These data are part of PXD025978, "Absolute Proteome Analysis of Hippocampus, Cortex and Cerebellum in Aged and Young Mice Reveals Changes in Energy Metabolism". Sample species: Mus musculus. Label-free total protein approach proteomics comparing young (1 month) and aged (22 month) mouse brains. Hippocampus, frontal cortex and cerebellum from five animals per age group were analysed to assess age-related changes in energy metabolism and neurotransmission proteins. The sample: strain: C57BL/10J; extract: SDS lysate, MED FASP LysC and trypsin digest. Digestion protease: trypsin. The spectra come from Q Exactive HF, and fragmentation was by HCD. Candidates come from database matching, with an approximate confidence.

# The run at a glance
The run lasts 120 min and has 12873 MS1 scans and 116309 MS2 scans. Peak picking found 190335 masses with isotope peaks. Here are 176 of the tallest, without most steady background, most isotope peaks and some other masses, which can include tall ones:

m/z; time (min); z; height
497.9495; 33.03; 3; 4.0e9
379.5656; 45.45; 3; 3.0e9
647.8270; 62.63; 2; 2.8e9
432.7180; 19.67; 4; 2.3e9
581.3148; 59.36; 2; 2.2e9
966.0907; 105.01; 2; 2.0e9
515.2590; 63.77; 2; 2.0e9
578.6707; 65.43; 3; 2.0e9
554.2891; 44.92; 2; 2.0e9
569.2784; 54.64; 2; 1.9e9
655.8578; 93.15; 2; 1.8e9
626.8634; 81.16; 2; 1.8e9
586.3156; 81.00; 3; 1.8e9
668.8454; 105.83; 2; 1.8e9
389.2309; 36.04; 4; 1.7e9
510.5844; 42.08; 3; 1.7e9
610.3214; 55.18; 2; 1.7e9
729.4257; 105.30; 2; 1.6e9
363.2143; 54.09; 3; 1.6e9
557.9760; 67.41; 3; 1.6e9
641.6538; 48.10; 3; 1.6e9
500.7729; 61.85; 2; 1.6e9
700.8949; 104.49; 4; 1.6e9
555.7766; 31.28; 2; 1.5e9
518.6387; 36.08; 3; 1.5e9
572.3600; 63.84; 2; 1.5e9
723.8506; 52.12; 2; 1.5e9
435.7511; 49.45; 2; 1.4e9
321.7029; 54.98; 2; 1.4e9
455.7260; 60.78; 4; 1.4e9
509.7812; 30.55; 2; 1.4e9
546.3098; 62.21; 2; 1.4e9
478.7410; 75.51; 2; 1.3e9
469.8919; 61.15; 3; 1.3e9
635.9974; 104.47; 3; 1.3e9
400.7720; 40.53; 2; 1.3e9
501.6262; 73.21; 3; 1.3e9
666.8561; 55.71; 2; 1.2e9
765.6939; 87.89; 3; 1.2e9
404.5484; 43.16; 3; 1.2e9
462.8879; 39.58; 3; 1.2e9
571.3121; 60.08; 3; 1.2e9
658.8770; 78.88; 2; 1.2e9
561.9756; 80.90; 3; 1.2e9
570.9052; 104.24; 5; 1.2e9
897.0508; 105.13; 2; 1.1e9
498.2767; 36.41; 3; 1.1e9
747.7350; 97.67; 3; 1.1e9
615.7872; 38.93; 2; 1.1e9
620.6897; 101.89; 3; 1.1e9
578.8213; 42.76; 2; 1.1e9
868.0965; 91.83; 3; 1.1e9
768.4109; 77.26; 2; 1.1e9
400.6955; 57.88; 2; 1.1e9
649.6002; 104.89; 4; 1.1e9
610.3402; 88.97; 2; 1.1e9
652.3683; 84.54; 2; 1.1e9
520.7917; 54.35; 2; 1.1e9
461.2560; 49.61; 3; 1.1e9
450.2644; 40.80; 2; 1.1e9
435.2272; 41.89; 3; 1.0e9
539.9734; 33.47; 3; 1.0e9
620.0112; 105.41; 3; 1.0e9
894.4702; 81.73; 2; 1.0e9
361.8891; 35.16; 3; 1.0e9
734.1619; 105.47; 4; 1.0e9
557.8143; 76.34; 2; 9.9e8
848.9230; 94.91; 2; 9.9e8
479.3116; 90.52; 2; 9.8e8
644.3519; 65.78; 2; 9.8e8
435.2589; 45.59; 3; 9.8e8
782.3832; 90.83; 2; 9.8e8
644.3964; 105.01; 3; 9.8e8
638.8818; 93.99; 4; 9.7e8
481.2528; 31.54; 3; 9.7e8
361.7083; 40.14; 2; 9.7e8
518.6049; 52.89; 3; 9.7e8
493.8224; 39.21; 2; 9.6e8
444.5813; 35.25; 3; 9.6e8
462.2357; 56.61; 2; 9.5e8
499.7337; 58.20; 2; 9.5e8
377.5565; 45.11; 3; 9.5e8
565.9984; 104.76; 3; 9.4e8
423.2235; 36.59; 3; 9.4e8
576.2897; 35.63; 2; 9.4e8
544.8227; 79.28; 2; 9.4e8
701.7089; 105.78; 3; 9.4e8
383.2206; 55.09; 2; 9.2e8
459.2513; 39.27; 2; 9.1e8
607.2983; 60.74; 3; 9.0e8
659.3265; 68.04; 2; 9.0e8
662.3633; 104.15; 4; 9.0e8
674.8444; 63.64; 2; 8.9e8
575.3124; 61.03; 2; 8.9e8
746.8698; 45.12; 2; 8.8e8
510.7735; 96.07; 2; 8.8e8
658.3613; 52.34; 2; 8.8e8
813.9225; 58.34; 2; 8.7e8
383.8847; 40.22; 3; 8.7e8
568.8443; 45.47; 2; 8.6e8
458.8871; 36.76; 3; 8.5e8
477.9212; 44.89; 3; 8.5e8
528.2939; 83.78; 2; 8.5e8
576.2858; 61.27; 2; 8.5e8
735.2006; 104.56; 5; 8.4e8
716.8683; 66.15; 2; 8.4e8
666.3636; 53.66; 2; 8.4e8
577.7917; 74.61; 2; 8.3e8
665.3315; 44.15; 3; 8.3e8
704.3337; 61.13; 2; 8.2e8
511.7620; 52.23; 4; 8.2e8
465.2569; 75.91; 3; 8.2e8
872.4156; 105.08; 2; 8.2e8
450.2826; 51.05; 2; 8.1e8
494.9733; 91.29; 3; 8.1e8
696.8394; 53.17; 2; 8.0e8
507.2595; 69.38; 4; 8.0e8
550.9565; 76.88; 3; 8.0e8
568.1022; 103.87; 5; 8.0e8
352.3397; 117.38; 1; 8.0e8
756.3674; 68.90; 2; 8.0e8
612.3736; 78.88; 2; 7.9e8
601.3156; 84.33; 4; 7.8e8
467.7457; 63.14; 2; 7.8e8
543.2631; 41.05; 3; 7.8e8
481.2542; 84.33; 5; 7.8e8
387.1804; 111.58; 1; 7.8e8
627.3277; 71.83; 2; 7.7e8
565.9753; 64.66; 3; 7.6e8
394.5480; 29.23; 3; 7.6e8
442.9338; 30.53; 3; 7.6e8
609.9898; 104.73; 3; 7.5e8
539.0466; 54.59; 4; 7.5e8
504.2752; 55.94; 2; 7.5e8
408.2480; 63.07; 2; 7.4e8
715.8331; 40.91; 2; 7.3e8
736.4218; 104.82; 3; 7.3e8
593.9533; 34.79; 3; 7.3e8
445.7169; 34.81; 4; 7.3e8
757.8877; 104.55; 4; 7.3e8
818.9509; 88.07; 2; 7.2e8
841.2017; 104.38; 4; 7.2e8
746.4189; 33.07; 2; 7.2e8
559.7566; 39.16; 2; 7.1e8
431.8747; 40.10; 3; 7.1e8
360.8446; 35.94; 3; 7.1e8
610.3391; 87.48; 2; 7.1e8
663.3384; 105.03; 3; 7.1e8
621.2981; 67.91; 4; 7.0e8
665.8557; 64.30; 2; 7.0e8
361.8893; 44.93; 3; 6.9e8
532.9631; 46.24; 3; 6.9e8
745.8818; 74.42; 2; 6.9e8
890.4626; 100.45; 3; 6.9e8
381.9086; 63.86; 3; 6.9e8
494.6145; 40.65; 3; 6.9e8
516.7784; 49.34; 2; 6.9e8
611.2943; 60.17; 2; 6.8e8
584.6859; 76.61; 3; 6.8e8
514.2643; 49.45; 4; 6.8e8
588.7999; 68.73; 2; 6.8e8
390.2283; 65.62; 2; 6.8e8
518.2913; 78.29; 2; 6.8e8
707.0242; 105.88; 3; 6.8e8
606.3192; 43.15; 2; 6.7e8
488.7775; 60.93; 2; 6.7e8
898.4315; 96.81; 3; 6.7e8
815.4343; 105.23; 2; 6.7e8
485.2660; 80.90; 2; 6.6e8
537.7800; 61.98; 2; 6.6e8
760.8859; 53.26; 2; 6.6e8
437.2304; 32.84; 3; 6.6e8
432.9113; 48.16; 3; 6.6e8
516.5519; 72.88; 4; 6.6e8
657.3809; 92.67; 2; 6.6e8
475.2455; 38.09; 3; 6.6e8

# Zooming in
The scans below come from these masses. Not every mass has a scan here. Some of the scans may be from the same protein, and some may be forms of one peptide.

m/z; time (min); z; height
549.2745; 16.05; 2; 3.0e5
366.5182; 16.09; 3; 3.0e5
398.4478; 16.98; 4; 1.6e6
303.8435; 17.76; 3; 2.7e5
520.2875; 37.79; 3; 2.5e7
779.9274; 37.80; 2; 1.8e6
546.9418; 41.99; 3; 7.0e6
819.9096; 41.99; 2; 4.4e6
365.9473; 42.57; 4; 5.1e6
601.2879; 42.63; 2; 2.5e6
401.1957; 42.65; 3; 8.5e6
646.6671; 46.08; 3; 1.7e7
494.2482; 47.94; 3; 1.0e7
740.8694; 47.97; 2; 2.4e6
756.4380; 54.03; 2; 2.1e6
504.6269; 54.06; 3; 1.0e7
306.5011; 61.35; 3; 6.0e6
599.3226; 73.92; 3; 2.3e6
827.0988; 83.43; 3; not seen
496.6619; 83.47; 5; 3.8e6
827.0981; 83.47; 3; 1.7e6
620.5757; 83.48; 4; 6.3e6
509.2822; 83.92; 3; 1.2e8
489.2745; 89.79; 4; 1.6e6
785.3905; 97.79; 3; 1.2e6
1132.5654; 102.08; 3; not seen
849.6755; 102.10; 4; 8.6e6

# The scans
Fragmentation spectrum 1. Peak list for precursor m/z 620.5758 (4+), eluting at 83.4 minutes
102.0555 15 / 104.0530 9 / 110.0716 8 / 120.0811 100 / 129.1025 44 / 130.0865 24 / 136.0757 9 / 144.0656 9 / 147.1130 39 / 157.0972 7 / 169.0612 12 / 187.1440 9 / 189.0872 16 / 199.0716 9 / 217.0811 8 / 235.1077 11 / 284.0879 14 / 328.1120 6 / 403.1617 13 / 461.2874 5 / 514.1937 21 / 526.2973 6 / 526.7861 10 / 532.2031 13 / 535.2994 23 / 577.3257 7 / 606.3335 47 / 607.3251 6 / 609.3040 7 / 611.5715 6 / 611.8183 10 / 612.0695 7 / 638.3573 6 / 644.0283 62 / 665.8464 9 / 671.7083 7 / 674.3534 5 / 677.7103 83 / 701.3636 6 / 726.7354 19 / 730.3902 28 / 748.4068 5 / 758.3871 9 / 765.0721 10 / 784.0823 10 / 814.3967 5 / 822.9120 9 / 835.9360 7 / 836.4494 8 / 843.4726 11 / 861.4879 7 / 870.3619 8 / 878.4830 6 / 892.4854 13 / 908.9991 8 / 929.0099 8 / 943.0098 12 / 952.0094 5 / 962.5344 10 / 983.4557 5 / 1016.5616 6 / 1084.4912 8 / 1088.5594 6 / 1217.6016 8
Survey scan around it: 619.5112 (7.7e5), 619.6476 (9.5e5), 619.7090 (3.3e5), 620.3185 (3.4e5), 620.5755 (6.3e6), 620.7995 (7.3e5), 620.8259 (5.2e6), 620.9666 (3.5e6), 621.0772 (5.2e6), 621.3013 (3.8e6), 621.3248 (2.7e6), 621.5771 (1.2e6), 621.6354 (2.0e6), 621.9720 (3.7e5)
Rank 1: EGDFTLSLRLYDQHIRGSPFK
Assignment confidence: 99%
Protein: Tripartite motif-containing protein 2 (Trim2, Q9ESN6)
Peak labels: 102.0555 a1 | 110.0716 imm. H | 120.0811 imm. F | 129.1025 y1-H2O | 130.0865 y1-NH3 | 136.0757 imm. Y | 147.1130 y1 | 169.0612 b2-H2O | 284.0879 b3-H2O | 526.2973 y9-H2O^2+ | 526.7861 y9-NH3^2+ | 532.2031 b5-H2O | 535.2994 y9^2+ | 577.3257 y14^3+ | 606.3335 y15^3+ | 644.0283 y16^3+ | 677.7103 y17^3+ | 726.7354 y18^3+ | 765.0721 y19^3+ | 784.0823 y20^3+ | 908.9991 y15^2+

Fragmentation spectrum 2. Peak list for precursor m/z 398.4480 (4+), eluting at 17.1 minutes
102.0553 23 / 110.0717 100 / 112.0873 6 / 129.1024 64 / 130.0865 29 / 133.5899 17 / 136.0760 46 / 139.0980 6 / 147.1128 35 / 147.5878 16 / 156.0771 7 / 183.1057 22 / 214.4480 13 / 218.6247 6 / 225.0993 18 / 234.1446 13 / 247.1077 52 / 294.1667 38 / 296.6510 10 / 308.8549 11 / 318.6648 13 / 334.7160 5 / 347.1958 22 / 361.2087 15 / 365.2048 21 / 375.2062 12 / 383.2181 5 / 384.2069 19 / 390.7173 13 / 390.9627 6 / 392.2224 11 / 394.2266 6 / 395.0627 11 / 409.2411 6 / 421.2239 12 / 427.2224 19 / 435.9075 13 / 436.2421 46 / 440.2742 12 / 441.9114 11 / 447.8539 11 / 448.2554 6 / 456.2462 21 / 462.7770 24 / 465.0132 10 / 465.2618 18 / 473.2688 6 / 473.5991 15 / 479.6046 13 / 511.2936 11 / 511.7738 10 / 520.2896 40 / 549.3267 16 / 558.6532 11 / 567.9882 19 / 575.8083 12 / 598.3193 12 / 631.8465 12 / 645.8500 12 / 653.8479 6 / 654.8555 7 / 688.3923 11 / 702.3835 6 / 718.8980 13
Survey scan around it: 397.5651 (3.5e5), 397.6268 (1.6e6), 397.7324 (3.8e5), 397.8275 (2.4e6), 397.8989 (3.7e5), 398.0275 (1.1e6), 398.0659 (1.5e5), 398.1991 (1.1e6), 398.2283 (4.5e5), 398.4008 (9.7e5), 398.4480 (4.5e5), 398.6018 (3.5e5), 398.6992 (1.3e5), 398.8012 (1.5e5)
Rank 1: no peptide assigned

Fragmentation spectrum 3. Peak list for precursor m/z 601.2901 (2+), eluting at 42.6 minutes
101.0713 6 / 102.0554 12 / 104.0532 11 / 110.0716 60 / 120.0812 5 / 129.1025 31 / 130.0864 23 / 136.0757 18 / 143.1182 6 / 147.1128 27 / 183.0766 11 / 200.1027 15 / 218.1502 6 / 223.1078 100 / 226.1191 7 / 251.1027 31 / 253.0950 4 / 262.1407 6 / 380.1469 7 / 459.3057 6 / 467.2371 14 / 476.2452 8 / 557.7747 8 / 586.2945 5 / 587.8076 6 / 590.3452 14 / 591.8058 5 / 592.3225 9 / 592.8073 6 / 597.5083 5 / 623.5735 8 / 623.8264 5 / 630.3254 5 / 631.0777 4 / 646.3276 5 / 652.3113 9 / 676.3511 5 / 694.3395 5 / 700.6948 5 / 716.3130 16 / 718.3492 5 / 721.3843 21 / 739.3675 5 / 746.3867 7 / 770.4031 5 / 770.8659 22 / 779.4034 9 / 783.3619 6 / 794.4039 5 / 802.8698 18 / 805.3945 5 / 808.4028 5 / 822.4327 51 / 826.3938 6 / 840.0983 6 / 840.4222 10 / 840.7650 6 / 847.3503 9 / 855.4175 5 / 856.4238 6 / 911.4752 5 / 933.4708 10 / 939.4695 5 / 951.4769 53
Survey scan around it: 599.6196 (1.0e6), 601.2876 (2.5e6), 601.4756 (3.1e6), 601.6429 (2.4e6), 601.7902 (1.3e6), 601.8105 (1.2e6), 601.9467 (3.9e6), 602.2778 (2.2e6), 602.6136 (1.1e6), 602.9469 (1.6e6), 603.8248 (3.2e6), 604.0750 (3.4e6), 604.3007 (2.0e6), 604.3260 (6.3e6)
Rank 1: SYETMMRVGK
Assignment confidence: 99%
Protein: Receptor expression-enhancing protein 2 (Reep2, Q8VCD6)
Peak labels: 102.0554 imm. E | 104.0532 imm. M | 129.1025 y1-H2O | 130.0864 y1-NH3 | 136.0757 imm. Y | 147.1128 y1 | 223.1078 a2 | 251.1027 b2 | 380.1469 b3 | 459.3057 y4 | 467.2371 y8-H2O^2+ | 476.2452 y8^2+ | 557.7747 y9^2+ | 590.3452 y5 | 721.3843 y6 | 822.4327 y7 | 933.4708 y8-H2O | 951.4769 y8

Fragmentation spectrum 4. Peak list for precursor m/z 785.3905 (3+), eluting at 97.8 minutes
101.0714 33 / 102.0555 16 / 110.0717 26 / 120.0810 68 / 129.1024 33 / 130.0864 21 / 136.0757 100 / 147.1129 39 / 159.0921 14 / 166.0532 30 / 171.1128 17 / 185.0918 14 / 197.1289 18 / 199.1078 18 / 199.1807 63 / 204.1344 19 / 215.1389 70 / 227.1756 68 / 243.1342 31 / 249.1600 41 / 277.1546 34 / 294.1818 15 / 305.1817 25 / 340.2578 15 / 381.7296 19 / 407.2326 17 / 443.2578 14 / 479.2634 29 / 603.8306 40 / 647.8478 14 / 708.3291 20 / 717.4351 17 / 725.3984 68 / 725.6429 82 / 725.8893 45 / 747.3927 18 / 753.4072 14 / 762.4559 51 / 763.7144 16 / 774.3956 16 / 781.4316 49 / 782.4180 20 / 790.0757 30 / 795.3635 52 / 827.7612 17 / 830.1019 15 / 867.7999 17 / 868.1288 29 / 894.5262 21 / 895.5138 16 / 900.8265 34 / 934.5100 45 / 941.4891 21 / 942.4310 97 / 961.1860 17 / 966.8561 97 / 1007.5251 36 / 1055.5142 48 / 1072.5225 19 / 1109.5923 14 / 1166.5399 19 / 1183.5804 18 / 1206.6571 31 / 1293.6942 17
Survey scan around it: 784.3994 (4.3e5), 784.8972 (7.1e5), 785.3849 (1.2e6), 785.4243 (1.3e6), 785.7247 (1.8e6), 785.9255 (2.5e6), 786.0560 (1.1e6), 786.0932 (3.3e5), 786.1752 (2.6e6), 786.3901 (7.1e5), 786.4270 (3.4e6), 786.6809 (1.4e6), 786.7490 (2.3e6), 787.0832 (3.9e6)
Rank 1: ILIADSNNQCVQIFSNDGQFK
Assignment confidence: 99%
Protein: Tripartite motif-containing protein 2 (Trim2, Q9ESN6)
Peak labels: 101.0714 imm. Q | 120.0810 imm. F | 129.1024 y1-H2O | 130.0864 y1-NH3 | 147.1129 y1 | 199.1807 a2 | 227.1756 b2 | 277.1546 y2-NH3 | 294.1818 y2 | 340.2578 b3 | 479.2634 y4 | 708.3291 y6 | 795.3635 y7 | 942.4310 y8 | 1055.5142 y9 | 1072.5225 b10 | 1166.5399 y10-NH3 | 1183.5804 y10
Likely interfering peptide: LYSPSQIGAFVLM[Oxidation]K [z=2] - 407.2326 y3 | 781.4316 y7 | 1206.6571 y11 | 1293.6942 y12

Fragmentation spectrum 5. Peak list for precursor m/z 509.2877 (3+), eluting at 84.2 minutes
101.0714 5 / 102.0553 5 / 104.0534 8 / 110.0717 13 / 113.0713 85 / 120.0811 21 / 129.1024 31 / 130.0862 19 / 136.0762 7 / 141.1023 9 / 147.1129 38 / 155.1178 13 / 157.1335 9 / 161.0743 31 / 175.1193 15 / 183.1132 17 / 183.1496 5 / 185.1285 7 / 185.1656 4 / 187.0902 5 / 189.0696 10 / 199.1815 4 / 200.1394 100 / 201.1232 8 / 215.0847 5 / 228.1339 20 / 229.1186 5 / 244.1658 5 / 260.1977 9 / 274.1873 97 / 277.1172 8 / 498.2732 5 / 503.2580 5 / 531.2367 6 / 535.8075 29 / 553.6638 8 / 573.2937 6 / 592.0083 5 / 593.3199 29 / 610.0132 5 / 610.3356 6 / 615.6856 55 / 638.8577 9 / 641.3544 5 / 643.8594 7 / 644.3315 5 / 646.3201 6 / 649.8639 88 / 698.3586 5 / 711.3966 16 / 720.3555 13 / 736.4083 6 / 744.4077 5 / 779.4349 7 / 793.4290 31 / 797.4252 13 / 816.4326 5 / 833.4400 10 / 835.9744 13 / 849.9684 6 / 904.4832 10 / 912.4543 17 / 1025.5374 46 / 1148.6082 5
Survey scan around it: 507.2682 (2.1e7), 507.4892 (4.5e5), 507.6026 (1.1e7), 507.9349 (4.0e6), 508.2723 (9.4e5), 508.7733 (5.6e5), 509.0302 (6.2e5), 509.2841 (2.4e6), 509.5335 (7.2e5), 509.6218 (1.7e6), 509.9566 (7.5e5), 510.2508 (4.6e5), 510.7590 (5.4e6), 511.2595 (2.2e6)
Rank 1: NILDVARQLNDVR
Assignment confidence: 99%
Protein: Porphobilinogen deaminase (Hmbs, P22907)
Peak labels: 101.0714 imm. Q | 175.1193 y1 | 200.1394 a2 | 228.1339 b2 | 274.1873 y2 | 503.2580 y4 | 535.8075 y9^2+ | 593.3199 y10^2+ | 641.3544 y11-NH3^2+ | 649.8639 y11^2+ | 744.4077 y6

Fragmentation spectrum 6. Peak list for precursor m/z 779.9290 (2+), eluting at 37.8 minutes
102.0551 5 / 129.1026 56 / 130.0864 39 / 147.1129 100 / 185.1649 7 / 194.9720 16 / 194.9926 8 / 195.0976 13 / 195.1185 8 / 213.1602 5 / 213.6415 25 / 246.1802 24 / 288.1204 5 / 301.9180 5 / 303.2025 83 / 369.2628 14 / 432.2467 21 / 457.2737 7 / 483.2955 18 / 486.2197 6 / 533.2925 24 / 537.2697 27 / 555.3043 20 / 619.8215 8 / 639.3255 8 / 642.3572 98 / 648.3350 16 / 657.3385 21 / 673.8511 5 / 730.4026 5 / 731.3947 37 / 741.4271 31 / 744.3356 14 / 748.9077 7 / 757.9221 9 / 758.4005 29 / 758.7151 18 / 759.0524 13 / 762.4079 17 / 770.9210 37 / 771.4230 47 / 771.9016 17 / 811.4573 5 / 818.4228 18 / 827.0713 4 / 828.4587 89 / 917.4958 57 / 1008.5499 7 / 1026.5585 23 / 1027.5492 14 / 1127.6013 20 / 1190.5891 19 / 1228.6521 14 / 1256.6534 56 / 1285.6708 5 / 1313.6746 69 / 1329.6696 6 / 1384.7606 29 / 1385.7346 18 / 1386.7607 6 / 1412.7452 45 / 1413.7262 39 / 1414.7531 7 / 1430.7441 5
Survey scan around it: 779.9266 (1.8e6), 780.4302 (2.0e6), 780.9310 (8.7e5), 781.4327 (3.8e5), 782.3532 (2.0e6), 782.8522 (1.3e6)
Rank 1: VIRSADVSPTTEGVK
Assignment confidence: 99%
Protein: Tripartite motif-containing protein 2 (Trim2, Q9ESN6)
Peak labels: 102.0551 imm. E | 129.1026 y1-H2O | 130.0864 y1-NH3 | 147.1129 y1 | 185.1649 a2 | 213.1602 b2 | 246.1802 y2 | 288.1204 int. TEG | 303.2025 y3 | 369.2628 b3 | 432.2467 y4 | 486.2197 int. PTTEG | 533.2925 y5 | 555.3043 b11-H2O^2+ | 619.8215 b12-H2O^2+ | 642.3572 b6 | 648.3350 b13-H2O^2+ | 657.3385 b13^2+ | 673.8511 y13^2+ | 731.3947 y7 | 741.4271 b7 | 770.9210 p-H2O^2+ | 771.4230 p-NH3^2+ | 818.4228 y8 | 828.4587 b8 | 917.4958 y9 | 1008.5499 b10-H2O | 1026.5585 b10 | 1127.6013 b11 | 1190.5891 y12 | 1228.6521 a12 | 1256.6534 b12 | 1285.6708 a13 | 1313.6746 b13 | 1329.6696 y13-NH3 | 1412.7452 b14

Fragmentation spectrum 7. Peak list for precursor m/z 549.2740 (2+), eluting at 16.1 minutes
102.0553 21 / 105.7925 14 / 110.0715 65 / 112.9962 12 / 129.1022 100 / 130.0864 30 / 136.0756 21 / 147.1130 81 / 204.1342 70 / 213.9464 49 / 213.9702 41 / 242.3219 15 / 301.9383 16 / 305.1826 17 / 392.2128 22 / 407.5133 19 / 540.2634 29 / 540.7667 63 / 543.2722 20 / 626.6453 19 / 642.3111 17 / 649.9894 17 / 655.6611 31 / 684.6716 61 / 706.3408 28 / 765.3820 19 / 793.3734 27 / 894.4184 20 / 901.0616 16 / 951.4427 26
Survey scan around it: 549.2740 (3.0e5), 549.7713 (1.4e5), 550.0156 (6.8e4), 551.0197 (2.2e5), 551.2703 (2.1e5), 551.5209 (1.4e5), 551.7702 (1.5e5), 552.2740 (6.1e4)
Rank 1: RPASMYSTGK
Assignment confidence: 99%
Protein: Tripartite motif-containing protein 2 (Trim2, Q9ESN6)
Peak labels: 129.1022 y1-H2O | 130.0864 y1-NH3 | 136.0756 imm. Y | 147.1130 y1 | 204.1342 y2 | 305.1826 y3 | 392.2128 y4 | 540.2634 p-H2O^2+ | 540.7667 p-NH3^2+ | 543.2722 b5 | 706.3408 b6 | 793.3734 b7 | 894.4184 b8 | 951.4427 b9

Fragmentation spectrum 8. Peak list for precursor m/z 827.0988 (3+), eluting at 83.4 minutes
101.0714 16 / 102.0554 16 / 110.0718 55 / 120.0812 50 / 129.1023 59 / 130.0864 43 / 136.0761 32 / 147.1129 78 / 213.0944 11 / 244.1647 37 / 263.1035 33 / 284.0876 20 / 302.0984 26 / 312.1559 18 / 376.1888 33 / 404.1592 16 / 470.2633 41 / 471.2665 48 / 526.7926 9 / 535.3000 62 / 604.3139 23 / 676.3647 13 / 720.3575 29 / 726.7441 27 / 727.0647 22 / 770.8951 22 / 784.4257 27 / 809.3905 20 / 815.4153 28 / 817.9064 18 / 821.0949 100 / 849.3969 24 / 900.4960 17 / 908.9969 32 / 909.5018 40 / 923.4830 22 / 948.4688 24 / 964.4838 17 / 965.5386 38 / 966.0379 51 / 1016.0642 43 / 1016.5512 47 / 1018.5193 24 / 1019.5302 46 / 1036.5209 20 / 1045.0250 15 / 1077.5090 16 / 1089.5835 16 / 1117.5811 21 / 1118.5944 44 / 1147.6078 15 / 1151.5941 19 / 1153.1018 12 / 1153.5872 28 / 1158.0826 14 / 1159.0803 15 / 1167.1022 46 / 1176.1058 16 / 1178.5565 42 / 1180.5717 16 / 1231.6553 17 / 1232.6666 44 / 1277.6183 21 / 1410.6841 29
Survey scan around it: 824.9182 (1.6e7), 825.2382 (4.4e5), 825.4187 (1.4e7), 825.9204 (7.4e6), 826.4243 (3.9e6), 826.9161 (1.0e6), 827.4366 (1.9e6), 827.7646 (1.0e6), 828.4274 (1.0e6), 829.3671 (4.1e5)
Same neutral mass as scan 1, at another charge and at about the same time. Shared peaks include scan 1's y1, y9^2+ and y15^2+.
Rank 1: EGDFTLSLRLYDQHIRGSPFK
Assignment confidence: 90%
Protein: Tripartite motif-containing protein 2 (Trim2, Q9ESN6)
Peak labels: 101.0714 imm. Q | 102.0554 a1 | 110.0718 imm. H | 120.0812 imm. F | 129.1023 y1-H2O | 130.0864 y1-NH3 | 136.0761 imm. Y | 147.1129 y1 | 263.1035 int. DF | 284.0876 b3-H2O | 302.0984 b3 | 471.2665 y8^2+ | 526.7926 y9-NH3^2+ | 535.3000 y9^2+ | 821.0949 p-H2O^3+ | 900.4960 y15-NH3^2+ | 908.9969 y15^2+ | 909.5018 y15^2+ isotope | 964.4838 b16-NH3^2+ | 965.5386 y16^2+ | 966.0379 y16^2+ isotope | 1016.0642 y17^2+ | 1019.5302 b9 | 1036.5209 b18-NH3^2+ | 1045.0250 b18^2+ | 1089.5835 y18^2+ | 1158.0826 b20-H2O^2+ | 1167.1022 b20^2+ | 1410.6841 b12

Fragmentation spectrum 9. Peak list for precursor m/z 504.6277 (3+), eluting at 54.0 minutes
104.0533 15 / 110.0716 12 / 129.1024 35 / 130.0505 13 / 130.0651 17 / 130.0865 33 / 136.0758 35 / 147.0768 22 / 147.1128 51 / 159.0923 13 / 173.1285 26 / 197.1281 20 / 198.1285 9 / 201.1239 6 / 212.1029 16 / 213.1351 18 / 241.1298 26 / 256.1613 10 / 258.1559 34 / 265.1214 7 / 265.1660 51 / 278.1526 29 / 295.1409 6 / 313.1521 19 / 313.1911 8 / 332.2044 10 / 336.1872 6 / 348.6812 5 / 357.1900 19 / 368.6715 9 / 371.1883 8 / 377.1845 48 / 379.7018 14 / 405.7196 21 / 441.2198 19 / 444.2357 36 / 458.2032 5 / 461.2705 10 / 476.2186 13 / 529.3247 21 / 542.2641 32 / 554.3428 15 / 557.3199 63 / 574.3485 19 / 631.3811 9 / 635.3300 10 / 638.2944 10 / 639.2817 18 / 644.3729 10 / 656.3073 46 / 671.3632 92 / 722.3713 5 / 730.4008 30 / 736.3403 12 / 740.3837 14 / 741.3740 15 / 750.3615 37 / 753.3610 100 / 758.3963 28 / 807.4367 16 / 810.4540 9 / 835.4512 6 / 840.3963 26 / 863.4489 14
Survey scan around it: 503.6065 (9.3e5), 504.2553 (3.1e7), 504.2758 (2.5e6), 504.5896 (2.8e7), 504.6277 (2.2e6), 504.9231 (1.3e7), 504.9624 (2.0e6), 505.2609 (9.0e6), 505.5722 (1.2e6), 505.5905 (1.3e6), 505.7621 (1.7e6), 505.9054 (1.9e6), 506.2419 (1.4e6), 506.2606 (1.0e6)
Rank 1: RGLNLAANAAVTAAAK
Assignment confidence: 90%
Protein: Receptor expression-enhancing protein 2 (Reep2, Q8VCD6)
Peak labels: 129.1024 y1-H2O | 130.0865 y1-NH3 | 147.1128 y1 | 201.1239 y2-NH3 | 313.1911 b6^2+ | 461.2705 y5 | 554.3428 b5 | 631.3811 y7 | 810.4540 b8
Likely interfering peptide: TRWLNSPNTYMK [z=3] - 258.1559 b2 | 278.1526 y2 | 444.2357 b3 | 542.2641 y4 | 557.3199 b4 | 656.3073 y5 | 671.3632 b5 | 753.3610 y6 | 758.3963 b6 | 840.3963 y7

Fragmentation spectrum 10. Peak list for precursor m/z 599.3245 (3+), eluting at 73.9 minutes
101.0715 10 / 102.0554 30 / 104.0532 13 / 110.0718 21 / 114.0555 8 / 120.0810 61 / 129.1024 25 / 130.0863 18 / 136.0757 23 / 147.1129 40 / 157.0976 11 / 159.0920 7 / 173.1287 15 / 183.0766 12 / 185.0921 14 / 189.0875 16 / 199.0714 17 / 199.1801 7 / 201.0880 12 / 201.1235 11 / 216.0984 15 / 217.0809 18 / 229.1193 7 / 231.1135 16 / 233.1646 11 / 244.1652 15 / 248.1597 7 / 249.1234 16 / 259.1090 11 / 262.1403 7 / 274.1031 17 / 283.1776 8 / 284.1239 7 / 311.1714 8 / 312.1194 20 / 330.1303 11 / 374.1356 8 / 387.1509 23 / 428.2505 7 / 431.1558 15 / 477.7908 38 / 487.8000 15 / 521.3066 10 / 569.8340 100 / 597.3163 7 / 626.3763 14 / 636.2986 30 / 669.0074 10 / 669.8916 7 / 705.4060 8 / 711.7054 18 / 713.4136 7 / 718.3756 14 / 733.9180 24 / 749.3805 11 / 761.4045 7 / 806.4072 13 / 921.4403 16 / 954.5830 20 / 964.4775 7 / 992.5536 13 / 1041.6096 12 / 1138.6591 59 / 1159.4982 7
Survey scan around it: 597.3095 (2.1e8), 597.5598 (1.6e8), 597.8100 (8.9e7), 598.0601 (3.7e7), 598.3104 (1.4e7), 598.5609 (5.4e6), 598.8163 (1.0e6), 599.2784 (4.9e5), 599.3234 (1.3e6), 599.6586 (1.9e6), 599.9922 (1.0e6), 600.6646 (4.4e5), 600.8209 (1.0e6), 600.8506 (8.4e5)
Rank 1: [Acetyl]-ASEGASIPSPVVRQIDK
Assignment confidence: 99%
Protein: Tripartite motif-containing protein 2 (Trim2, Q9ESN6)
Peak labels: 101.0715 imm. Q | 102.0554 imm. E | 114.0555 b1 | 129.1024 y1-H2O | 130.0863 y1-NH3 | 147.1129 y1 | 157.0976 int. PS-CO | 173.1287 int. SI-CO | 183.0766 b2-H2O | 185.0921 int. PS | 189.0875 int. SE-CO | 199.0714 int. SE-H2O | 201.0880 b2 | 201.1235 int. SI | 216.0984 int. GAS | 217.0809 int. SE | 229.1193 int. ID | 262.1403 y2 | 274.1031 int. SEG | 312.1194 b3-H2O | 330.1303 b3 | 387.1509 b4 | 477.7908 y8^2+ | 521.3066 y9^2+ | 569.8340 y10^2+ | 626.3763 y11^2+ | 669.8916 y12^2+ | 705.4060 y13^2+ | 733.9180 y14^2+ | 921.4403 b10-H2O | 954.5830 y8 | 1041.6096 y9 | 1138.6591 y10

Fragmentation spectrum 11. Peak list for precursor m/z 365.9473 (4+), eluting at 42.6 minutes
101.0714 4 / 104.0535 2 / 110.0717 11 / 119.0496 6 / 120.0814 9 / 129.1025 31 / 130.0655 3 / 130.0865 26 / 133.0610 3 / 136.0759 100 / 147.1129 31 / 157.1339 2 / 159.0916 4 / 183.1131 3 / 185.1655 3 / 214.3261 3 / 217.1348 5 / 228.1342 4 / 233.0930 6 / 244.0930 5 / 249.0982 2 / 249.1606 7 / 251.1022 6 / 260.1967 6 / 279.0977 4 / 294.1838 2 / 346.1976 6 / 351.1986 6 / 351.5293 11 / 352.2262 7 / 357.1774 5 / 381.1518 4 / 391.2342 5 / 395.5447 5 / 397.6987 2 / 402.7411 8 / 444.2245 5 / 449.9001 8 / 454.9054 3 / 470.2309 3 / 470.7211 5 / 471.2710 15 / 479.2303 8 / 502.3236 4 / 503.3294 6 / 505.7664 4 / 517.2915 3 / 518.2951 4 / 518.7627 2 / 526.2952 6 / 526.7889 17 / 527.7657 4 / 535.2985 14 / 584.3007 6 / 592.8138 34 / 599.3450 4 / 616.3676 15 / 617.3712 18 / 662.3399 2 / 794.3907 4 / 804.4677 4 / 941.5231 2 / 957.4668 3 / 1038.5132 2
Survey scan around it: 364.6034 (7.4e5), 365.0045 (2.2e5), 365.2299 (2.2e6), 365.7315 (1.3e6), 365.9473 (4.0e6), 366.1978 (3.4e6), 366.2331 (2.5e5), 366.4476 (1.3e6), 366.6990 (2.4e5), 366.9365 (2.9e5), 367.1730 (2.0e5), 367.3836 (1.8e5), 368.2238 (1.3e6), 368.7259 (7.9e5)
Against scan 8, the neutral mass is about 1018.51 Da lighter. The peaks in common include that scan's y1, y8^2+ and y9^2+.
Rank 1: LYDQHIRGSPFK
Assignment confidence: 99%
Protein: Tripartite motif-containing protein 2 (Trim2, Q9ESN6)
Peak labels: 101.0714 imm. Q | 110.0717 imm. H | 120.0814 imm. F | 129.1025 y1-H2O | 130.0865 y1-NH3 | 136.0759 imm. Y | 147.1129 y1 | 244.0930 int. DQ | 249.1606 a2 | 251.1022 int. YD-CO | 279.0977 int. YD | 294.1838 y2 | 346.1976 y6^2+ | 381.1518 int. DQH | 391.2342 y3 | 395.5447 y10^3+ | 402.7411 y7^2+ | 449.9001 y11^3+ | 471.2710 y8^2+ | 526.2952 y9-H2O^2+ | 526.7889 y9-NH3^2+ | 535.2985 y9^2+ | 584.3007 b10^2+ | 592.8138 y10^2+ | 804.4677 y7

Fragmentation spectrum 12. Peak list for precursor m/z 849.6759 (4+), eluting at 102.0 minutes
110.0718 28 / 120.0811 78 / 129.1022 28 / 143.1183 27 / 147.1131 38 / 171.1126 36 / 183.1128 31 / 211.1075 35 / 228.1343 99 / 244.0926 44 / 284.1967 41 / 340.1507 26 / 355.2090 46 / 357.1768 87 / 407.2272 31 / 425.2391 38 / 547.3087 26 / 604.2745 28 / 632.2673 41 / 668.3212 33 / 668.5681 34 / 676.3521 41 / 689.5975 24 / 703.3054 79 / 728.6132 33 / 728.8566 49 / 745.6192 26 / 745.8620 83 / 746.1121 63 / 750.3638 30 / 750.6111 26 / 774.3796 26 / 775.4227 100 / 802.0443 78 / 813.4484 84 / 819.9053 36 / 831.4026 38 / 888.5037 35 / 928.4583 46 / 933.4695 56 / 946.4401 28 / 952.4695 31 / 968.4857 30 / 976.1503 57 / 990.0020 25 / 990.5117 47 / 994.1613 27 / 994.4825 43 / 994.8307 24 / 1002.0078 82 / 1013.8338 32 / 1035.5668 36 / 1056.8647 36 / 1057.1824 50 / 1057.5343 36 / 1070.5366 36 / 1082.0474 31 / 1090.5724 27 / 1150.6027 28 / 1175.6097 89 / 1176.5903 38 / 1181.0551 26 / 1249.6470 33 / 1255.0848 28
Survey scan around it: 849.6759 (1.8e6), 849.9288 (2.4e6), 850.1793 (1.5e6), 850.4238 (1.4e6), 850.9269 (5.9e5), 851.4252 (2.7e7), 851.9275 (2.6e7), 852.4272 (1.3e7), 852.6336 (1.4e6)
Rank 1: LNELADQDFPLHPRENDQLDFIVETEGLK
Assignment confidence: 99%
Protein: Tripartite motif-containing protein 2 (Trim2, Q9ESN6)
Peak labels: 110.0718 imm. H | 120.0811 imm. F | 129.1022 y1-H2O | 143.1183 int. GL-CO | 147.1131 y1 | 171.1126 int. GL | 211.1075 b2-NH3 | 228.1343 b2 | 244.0926 int. NE | 340.1507 b3-NH3 | 357.1768 b3 | 547.3087 y5 | 676.3521 y6 | 745.8620 b13^2+ | 775.4227 y7 | 888.5037 y8 | 952.4695 y24^3+ | 976.1503 y25^3+ | 1002.0078 y17^2+ | 1013.8338 y26^3+ | 1035.5668 y9 | 1056.8647 y27^3+ | 1070.5366 y18^2+ | 1150.6027 y10 | 1175.6097 y20^2+ | 1181.0551 b20^2+

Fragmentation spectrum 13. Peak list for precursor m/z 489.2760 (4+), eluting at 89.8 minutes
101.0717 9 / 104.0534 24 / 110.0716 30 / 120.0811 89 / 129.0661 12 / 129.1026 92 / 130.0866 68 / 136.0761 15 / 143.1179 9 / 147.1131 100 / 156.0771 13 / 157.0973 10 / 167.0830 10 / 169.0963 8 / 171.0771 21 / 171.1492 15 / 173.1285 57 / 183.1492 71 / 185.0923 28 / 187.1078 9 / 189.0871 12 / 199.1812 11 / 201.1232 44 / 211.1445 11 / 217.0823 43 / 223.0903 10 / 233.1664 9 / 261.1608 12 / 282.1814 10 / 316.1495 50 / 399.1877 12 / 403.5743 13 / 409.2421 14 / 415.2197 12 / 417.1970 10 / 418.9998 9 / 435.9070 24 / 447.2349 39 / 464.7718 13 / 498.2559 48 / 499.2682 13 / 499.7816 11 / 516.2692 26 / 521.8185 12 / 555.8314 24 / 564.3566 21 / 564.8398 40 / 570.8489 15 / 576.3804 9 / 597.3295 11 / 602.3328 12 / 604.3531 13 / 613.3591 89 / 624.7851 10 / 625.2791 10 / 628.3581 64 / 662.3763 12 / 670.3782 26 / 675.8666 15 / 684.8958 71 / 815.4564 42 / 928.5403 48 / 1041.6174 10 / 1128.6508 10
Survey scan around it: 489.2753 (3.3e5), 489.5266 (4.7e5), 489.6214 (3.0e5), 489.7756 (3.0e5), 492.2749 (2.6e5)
Rank 1: TDVVTVNPSIIIDRFHK
Assignment confidence: 99%
Protein: Alpha-2,8-sialyltransferase 8E (St8sia5, P70126)
Peak labels: 110.0716 imm. H | 120.0811 imm. F | 129.1026 y1-H2O | 130.0866 y1-NH3 | 147.1131 y1 | 157.0973 int. PS-CO | 167.0830 int. PS-H2O | 173.1285 int. VT-CO | 185.0923 int. PS | 189.0871 a2 | 201.1232 int. VT | 217.0823 b2 | 316.1495 b3 | 409.2421 y10^3+ | 415.2197 b4 | 464.7718 y7^2+ | 498.2559 b5-H2O | 516.2692 b5 | 555.8314 y9-H2O^2+ | 564.8398 y9^2+ | 597.3295 b6-H2O | 604.3531 y10-H2O^2+ | 613.3591 y10^2+ | 670.3782 y11^2+ | 815.4564 y6 | 928.5403 y7 | 1041.6174 y8 | 1128.6508 y9

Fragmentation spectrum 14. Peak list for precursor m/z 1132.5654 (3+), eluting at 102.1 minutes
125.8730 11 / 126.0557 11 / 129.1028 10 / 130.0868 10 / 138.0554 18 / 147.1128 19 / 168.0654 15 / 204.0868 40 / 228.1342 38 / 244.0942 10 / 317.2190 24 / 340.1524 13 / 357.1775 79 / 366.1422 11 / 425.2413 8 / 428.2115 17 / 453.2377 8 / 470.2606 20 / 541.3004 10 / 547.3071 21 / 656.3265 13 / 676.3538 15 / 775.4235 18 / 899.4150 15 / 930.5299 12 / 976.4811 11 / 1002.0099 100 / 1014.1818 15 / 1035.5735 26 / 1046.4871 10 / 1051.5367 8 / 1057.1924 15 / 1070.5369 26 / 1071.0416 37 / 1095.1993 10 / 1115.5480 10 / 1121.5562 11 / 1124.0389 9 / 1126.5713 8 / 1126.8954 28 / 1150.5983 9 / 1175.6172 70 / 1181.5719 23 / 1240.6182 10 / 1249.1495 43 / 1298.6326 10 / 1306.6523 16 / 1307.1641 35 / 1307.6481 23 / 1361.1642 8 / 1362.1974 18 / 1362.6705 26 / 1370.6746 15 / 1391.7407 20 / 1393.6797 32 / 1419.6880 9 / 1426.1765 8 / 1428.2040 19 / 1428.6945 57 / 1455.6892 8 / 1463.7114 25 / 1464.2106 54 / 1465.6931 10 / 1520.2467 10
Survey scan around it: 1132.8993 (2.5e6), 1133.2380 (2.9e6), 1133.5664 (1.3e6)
Same neutral mass as scan 12, at another charge and at about the same time. Shared peaks include that scan's y5, y6, y7, y9, y10, y17^2+, y18^2+ and y20^2+.
Rank 1: LNELADQDFPLHPRENDQLDFIVETEGLK
Assignment confidence: 99%
Protein: Tripartite motif-containing protein 2 (Trim2, Q9ESN6)
Peak labels: 129.1028 y1-H2O | 130.0868 y1-NH3 | 147.1128 y1 | 228.1342 b2 | 244.0942 int. NE | 317.2190 y3 | 340.1524 b3-NH3 | 357.1775 b3 | 428.2115 int. NELA | 453.2377 b4-NH3 | 470.2606 b4 | 541.3004 b5 | 547.3071 y5 | 656.3265 b6 | 676.3538 y6 | 775.4235 y7 | 899.4150 b8 | 1002.0099 y17^2+ | 1035.5735 y9 | 1046.4871 b9 | 1070.5369 y18^2+ | 1071.0416 y18^2+ isotope | 1126.5713 p-H2O^3+ | 1126.8954 p-NH3^3+ | 1150.5983 y10 | 1175.6172 y20^2+ | 1240.6182 y21-NH3^2+ | 1249.1495 y21^2+ | 1306.6523 y22^2+ | 1307.1641 y22^2+ isotope | 1370.6746 y23^2+ | 1391.7407 y12 | 1393.6797 b12 | 1419.6880 y24-NH3^2+ | 1428.2040 y24^2+ | 1428.6945 y24^2+ isotope | 1463.7114 y25^2+ | 1464.2106 y25^2+ isotope | 1520.2467 y26^2+

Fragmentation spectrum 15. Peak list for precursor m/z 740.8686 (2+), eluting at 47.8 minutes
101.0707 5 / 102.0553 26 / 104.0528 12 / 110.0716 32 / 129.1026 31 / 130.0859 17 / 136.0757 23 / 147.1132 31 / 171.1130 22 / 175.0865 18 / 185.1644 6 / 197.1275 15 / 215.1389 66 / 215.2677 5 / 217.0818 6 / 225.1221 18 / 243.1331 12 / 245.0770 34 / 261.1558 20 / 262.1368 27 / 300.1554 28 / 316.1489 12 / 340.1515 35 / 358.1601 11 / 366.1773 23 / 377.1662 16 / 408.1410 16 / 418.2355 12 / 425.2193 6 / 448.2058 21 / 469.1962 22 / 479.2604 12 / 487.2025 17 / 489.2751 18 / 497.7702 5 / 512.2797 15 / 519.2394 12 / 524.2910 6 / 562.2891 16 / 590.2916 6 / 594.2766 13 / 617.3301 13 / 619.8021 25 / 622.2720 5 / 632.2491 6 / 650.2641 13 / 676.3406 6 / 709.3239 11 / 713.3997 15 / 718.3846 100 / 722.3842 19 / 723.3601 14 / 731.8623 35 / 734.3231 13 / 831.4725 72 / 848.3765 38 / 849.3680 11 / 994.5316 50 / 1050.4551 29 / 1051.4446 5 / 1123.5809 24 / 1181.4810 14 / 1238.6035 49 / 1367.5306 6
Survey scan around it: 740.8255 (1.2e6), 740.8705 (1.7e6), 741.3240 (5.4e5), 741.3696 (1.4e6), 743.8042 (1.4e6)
Rank 1: EIDEYITQARDK
Assignment confidence: 99%
Protein: Receptor expression-enhancing protein 2 (Reep2, Q8VCD6)
Peak labels: 101.0707 imm. Q | 102.0553 a1 | 129.1026 y1-H2O | 130.0859 y1-NH3 | 136.0757 imm. Y | 147.1132 y1 | 215.1389 a2 | 217.0818 int. DE-CO | 225.1221 b2-H2O | 243.1331 b2 | 245.0770 int. DE | 262.1368 y2 | 340.1515 b3-H2O | 358.1601 b3 | 408.1410 int. DEY | 418.2355 y3 | 469.1962 b4-H2O | 487.2025 b4 | 489.2751 y4 | 497.7702 y8^2+ | 562.2891 y9^2+ | 617.3301 y5 | 619.8021 y10^2+ | 622.2720 a5 | 632.2491 b5-H2O | 650.2641 b5 | 676.3406 y11^2+ | 718.3846 y6 | 731.8623 p-H2O^2+ | 831.4725 y7 | 994.5316 y8 | 1123.5809 y9 | 1238.6035 y10

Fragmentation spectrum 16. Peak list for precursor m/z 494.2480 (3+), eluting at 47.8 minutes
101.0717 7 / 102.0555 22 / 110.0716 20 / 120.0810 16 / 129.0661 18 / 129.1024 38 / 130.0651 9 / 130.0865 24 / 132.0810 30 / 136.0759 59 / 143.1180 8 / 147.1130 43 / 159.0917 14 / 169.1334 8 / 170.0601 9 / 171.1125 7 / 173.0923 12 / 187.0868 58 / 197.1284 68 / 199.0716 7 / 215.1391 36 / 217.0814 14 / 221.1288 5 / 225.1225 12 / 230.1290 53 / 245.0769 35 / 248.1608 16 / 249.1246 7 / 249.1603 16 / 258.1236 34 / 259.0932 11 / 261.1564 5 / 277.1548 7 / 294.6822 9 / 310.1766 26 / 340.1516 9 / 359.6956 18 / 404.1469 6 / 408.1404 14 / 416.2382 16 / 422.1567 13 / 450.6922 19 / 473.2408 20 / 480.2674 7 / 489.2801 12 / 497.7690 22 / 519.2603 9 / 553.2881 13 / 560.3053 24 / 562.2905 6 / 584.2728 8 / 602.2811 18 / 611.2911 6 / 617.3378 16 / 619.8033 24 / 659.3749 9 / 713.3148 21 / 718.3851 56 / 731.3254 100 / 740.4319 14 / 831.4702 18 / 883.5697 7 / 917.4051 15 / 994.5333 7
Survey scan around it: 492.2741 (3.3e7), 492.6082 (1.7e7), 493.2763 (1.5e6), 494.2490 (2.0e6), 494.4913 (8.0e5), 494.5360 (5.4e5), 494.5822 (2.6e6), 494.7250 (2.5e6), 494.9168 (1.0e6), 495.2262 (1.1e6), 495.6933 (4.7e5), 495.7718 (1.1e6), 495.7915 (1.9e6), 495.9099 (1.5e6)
The same neutral mass as scan 15, at another charge and at about the same time. Shared peaks include scan 15's y4, y5, y6, y7, y8, y8^2+, y9^2+ and y10^2+.
Rank 1: EIDEYITQARDK
Assignment confidence: 99%
Protein: Receptor expression-enhancing protein 2 (Reep2, Q8VCD6)
Peak labels: 101.0717 imm. Q | 102.0555 a1 | 129.1024 y1-H2O | 130.0865 y1-NH3 | 136.0759 imm. Y | 147.1130 y1 | 215.1391 a2 | 225.1225 b2-H2O | 340.1516 b3-H2O | 359.6956 y6^2+ | 408.1404 int. DEY | 416.2382 y7^2+ | 489.2801 y4 | 497.7690 y8^2+ | 553.2881 y9-H2O^2+ | 562.2905 y9^2+ | 611.2911 y10-NH3^2+ | 617.3378 y5 | 619.8033 y10^2+ | 718.3851 y6 | 831.4702 y7 | 994.5333 y8
Likely interfering peptide: AWEEYYK [z=2] - 258.1236 b2 | 310.1766 y2 | 473.2408 y3 | 602.2811 y4 | 731.3254 y5 | 917.4051 y6

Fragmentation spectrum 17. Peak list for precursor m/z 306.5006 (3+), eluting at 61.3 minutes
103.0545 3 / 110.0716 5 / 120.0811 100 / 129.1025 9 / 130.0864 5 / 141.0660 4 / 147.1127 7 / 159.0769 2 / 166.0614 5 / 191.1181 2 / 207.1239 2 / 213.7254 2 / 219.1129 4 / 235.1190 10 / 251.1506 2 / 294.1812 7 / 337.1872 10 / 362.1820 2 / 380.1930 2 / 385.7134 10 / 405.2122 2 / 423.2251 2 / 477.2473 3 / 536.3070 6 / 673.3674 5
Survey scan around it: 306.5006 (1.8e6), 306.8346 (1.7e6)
Rank 1: FPHLEFK
Assignment confidence: 99%
Protein: Porphobilinogen deaminase (Hmbs, P22907)
Peak labels: 110.0716 imm. H | 120.0811 imm. F | 129.1025 y1-H2O | 130.0864 y1-NH3 | 147.1127 y1 | 207.1239 int. PH-CO | 235.1190 int. PH | 251.1506 int. HL | 294.1812 y2 | 337.1872 y5^2+ | 362.1820 int. HLE-H2O | 380.1930 int. HLE | 385.7134 y6^2+ | 405.2122 y3-H2O | 423.2251 y3 | 477.2473 int. PHLE | 536.3070 y4 | 673.3674 y5

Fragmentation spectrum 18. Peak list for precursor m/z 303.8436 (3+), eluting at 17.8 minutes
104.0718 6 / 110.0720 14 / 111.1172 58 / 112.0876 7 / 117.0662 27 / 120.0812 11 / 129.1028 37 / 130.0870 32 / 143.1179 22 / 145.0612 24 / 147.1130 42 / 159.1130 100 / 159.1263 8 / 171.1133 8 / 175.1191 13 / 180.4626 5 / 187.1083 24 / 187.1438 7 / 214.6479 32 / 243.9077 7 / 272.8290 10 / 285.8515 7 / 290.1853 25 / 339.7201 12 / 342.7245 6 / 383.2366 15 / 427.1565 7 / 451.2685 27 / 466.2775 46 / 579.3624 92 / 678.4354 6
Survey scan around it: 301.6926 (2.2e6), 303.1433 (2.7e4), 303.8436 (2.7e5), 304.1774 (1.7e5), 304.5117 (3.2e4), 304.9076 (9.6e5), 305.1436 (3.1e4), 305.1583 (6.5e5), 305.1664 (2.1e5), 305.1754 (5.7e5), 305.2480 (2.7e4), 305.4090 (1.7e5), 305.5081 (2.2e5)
Rank 1: GSSVLYRK
Assignment confidence: 99%
Protein: Receptor expression-enhancing protein 2 (Reep2, Q8VCD6)
Peak labels: 112.0876 imm. R-NH3 | 117.0662 a2 | 129.1028 y1-H2O | 130.0870 y1-NH3 | 145.0612 b2 | 147.1130 y1 | 159.1130 int. SV-CO | 187.1083 int. SV | 290.1853 y4^2+ | 339.7201 y5^2+ | 383.2366 y6^2+ | 466.2775 y3 | 579.3624 y4 | 678.4354 y5

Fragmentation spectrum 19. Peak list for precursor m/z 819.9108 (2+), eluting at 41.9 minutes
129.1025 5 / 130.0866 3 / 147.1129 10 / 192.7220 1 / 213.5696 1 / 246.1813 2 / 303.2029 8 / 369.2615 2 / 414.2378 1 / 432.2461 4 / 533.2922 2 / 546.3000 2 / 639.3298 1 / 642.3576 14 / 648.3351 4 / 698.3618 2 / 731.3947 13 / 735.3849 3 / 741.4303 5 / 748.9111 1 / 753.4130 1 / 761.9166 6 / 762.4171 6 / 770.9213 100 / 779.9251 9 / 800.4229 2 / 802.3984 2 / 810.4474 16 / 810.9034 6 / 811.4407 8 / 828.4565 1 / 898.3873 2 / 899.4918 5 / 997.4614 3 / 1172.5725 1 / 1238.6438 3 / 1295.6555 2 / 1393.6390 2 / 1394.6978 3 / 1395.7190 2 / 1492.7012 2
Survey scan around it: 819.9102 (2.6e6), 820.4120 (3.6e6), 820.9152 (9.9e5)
Relative to scan 6, the neutral mass is about 79.96 Da heavier. Recurring here: scan 6's b6, b7, y1, y2, y3, y4, y5 and y7. Shifted by that mass: that scan's b13 to 1393.6390, b14 to 1492.7012, y8 to 898.3873, y9 to 997.4614.
Rank 1: VIRSADVS[Phospho]PTTEGVK
Assignment confidence: 95%
Protein: Tripartite motif-containing protein 2 (Trim2, Q9ESN6)
Peak labels: 129.1025 y1-H2O | 130.0866 y1-NH3 | 147.1129 y1 | 246.1813 y2 | 303.2029 y3 | 369.2615 b3 | 414.2378 y4-H2O | 432.2461 y4 | 533.2922 y5 | 642.3576 b6 | 648.3351 b13-H3PO4^2+ | 731.3947 y7 | 741.4303 b7 | 770.9213 p-H3PO4^2+ | 800.4229 y8-H3PO4 | 810.4474 b8-H3PO4 | 810.9034 p-H2O^2+ | 898.3873 y8 | 899.4918 y9-H3PO4 | 997.4614 y9 | 1172.5725 y12-H3PO4 | 1238.6438 b12-H3PO4 | 1295.6555 b13-H3PO4 | 1393.6390 b13 | 1492.7012 b14

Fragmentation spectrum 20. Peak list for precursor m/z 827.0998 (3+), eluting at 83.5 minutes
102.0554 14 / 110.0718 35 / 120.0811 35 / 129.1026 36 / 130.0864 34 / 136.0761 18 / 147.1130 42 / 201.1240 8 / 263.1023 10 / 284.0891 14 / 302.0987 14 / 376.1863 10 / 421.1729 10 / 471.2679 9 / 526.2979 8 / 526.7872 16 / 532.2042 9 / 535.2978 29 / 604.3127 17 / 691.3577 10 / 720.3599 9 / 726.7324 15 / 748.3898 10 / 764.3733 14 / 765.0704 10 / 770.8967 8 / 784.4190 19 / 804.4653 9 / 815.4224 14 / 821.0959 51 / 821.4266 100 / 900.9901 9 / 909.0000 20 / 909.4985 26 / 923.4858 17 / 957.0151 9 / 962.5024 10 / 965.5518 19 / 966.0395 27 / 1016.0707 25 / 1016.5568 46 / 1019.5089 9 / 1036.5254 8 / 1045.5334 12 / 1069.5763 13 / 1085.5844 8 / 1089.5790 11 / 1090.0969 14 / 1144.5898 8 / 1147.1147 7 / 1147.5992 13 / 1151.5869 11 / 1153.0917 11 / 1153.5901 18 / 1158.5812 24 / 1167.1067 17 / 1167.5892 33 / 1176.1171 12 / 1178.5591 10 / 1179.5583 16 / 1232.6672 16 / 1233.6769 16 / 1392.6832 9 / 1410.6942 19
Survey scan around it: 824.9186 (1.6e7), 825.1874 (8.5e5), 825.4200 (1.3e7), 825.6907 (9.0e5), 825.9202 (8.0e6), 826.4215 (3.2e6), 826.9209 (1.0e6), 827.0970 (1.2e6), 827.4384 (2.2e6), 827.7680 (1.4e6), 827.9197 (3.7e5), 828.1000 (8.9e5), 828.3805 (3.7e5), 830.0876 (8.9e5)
Same precursor as scan 8 and at about the same time. Recurring here: that scan's b12, b20^2+, y1, y8^2+, y15^2+, y16^2+, y17^2+ and y18^2+.
Rank 1: EGDFTLSLRLYDQHIRGSPFK
Assignment confidence: 99%
Protein: Tripartite motif-containing protein 2 (Trim2, Q9ESN6)
Peak labels: 102.0554 a1 | 110.0718 imm. H | 120.0811 imm. F | 129.1026 y1-H2O | 130.0864 y1-NH3 | 136.0761 imm. Y | 147.1130 y1 | 201.1240 int. LS | 263.1023 int. DF | 284.0891 b3-H2O | 302.0987 b3 | 421.1729 int. GDFT | 471.2679 y8^2+ | 526.2979 y9-H2O^2+ | 526.7872 y9-NH3^2+ | 532.2042 b5-H2O | 535.2978 y5 | 726.7324 y18^3+ | 804.4653 y7 | 821.0959 p-H2O^3+ | 821.4266 p-NH3^3+ | 909.0000 y15^2+ | 909.4985 y15^2+ isotope | 957.0151 y16-NH3^2+ | 965.5518 y16^2+ | 1016.0707 y17^2+ | 1019.5089 b9 | 1036.5254 b18-NH3^2+ | 1069.5763 y9 | 1089.5790 y18^2+ | 1147.1147 y19^2+ | 1158.5812 b20-NH3^2+ | 1167.1067 b20^2+ | 1167.5892 y10-NH3 | 1392.6832 b12-H2O | 1410.6942 b12

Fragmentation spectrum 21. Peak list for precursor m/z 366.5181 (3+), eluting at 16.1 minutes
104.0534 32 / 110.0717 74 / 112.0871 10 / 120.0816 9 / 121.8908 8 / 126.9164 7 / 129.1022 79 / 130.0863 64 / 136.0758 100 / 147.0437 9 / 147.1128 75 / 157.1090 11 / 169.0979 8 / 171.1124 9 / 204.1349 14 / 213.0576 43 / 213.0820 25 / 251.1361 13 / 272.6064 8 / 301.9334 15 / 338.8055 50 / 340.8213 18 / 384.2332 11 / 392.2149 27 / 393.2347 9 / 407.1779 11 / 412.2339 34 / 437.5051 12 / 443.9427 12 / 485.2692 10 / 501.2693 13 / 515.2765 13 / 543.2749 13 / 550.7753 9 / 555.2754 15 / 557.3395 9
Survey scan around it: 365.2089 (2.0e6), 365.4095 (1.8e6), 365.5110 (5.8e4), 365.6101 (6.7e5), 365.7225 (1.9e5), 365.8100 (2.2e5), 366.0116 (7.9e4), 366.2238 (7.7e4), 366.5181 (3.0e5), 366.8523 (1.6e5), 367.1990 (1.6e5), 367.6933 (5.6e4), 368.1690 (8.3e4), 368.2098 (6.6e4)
The same neutral mass as scan 7, in a different charge state and at about the same time. Recurring here: scan 7's b5, y1, y2 and y4.
Rank 1: RPASMYSTGK
Assignment confidence: 98%
Protein: Tripartite motif-containing protein 2 (Trim2, Q9ESN6)
Peak labels: 104.0534 imm. M | 112.0871 imm. R-NH3 | 129.1022 y1-H2O | 130.0863 y1-NH3 | 136.0758 imm. Y | 147.1128 y1 | 169.0979 int. PA | 204.1349 y2 | 384.2332 a4 | 392.2149 y4 | 412.2339 b4 | 515.2765 a5 | 543.2749 b5 | 555.2754 y5

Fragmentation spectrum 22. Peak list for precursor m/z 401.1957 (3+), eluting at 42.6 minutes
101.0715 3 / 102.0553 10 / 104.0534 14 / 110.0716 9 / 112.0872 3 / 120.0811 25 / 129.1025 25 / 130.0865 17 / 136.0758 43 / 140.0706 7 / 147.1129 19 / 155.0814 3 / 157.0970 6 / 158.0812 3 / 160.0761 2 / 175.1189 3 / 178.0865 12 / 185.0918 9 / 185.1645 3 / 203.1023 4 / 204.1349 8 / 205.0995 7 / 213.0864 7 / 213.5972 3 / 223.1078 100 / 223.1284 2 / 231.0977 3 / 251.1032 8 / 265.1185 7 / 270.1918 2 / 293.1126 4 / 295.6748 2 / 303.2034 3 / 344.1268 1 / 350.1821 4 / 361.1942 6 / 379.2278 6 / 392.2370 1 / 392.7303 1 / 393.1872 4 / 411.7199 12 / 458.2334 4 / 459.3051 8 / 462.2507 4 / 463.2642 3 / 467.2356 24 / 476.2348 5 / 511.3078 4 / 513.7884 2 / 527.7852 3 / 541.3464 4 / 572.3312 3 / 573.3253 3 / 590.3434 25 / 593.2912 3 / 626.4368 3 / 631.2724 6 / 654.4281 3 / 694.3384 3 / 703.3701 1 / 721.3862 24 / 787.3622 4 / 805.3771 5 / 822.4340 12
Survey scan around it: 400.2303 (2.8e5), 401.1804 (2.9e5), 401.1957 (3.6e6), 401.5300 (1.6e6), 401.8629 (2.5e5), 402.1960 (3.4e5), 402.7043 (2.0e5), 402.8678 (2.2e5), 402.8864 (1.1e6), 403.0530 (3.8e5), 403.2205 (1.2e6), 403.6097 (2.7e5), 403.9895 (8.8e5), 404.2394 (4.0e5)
The same neutral mass as scan 3, at another charge and at about the same time. The peaks in common include that scan's b2, y1, y4, y5, y6 and y7.
Rank 1: SYETMMRVGK
Assignment confidence: 99%
Protein: Receptor expression-enhancing protein 2 (Reep2, Q8VCD6)
Peak labels: 102.0553 imm. E | 104.0534 imm. M | 112.0872 imm. R-NH3 | 129.1025 y1-H2O | 130.0865 y1-NH3 | 136.0758 imm. Y | 147.1129 y1 | 157.0970 int. VG | 203.1023 int. ET-CO | 204.1349 y2 | 213.0864 int. ET-H2O | 223.1078 a2 | 231.0977 int. ET | 251.1032 b2 | 265.1185 int. YE-CO | 293.1126 int. YE | 295.6748 y5^2+ | 303.2034 y3 | 361.1942 y6^2+ | 411.7199 y7^2+ | 459.3051 y4 | 467.2356 y8-H2O^2+ | 590.3434 y5 | 721.3862 y6 | 822.4340 y7

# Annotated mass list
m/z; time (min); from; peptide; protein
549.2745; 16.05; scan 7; RPASMYSTGK; Trim2
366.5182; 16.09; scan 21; RPASMYSTGK; Trim2
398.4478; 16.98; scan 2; unknown; -
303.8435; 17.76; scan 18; GSSVLYRK; Reep2
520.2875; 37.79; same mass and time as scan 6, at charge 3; VIRSADVSPTTEGVK; Trim2
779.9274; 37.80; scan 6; VIRSADVSPTTEGVK; Trim2
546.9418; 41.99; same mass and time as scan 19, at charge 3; VIRSADVS[Phospho]PTTEGVK; Trim2
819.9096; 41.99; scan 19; VIRSADVS[Phospho]PTTEGVK; Trim2
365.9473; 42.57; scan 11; LYDQHIRGSPFK; Trim2
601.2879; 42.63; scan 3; SYETMMRVGK; Reep2
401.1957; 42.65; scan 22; SYETMMRVGK; Reep2
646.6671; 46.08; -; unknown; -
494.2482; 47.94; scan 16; EIDEYITQARDK; Reep2
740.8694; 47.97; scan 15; EIDEYITQARDK; Reep2
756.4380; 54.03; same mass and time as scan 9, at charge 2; RGLNLAANAAVTAAAK; Reep2
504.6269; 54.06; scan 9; RGLNLAANAAVTAAAK; Reep2
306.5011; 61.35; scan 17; FPHLEFK; Hmbs
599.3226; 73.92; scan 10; [Acetyl]-ASEGASIPSPVVRQIDK; Trim2
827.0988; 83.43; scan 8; EGDFTLSLRLYDQHIRGSPFK; Trim2
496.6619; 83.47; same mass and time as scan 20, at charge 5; EGDFTLSLRLYDQHIRGSPFK; Trim2
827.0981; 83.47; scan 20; EGDFTLSLRLYDQHIRGSPFK; Trim2
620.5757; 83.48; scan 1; EGDFTLSLRLYDQHIRGSPFK; Trim2
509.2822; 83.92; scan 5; NILDVARQLNDVR; Hmbs
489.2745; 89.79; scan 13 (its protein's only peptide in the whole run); TDVVTVNPSIIIDRFHK; St8sia5 (rests on one peptide)
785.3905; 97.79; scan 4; ILIADSNNQCVQIFSNDGQFK; Trim2
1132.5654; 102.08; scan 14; LNELADQDFPLHPRENDQLDFIVETEGLK; Trim2
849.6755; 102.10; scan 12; LNELADQDFPLHPRENDQLDFIVETEGLK; Trim2

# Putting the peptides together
- Scans 1, 4, 6, 7, 8, 10, 11, 12, 14, 19, 20 and 21: 7 peptides of Tripartite motif-containing protein 2 (Trim2, Q9ESN6). These scans cover residues 2-18, 281-309, 398-418, 421-435, 453-462 and 500-520 of its 744 residues.
- Scans 3, 9, 15, 16, 18 and 22: 4 peptides of Receptor expression-enhancing protein 2 (Reep2, Q8VCD6). These scans cover residues 83-90 and 102-139 of its 254 residues.
- Scans 5 and 17: 2 peptides of Porphobilinogen deaminase (Hmbs, P22907). These scans cover residues 158-164 and 349-361 of its 361 residues.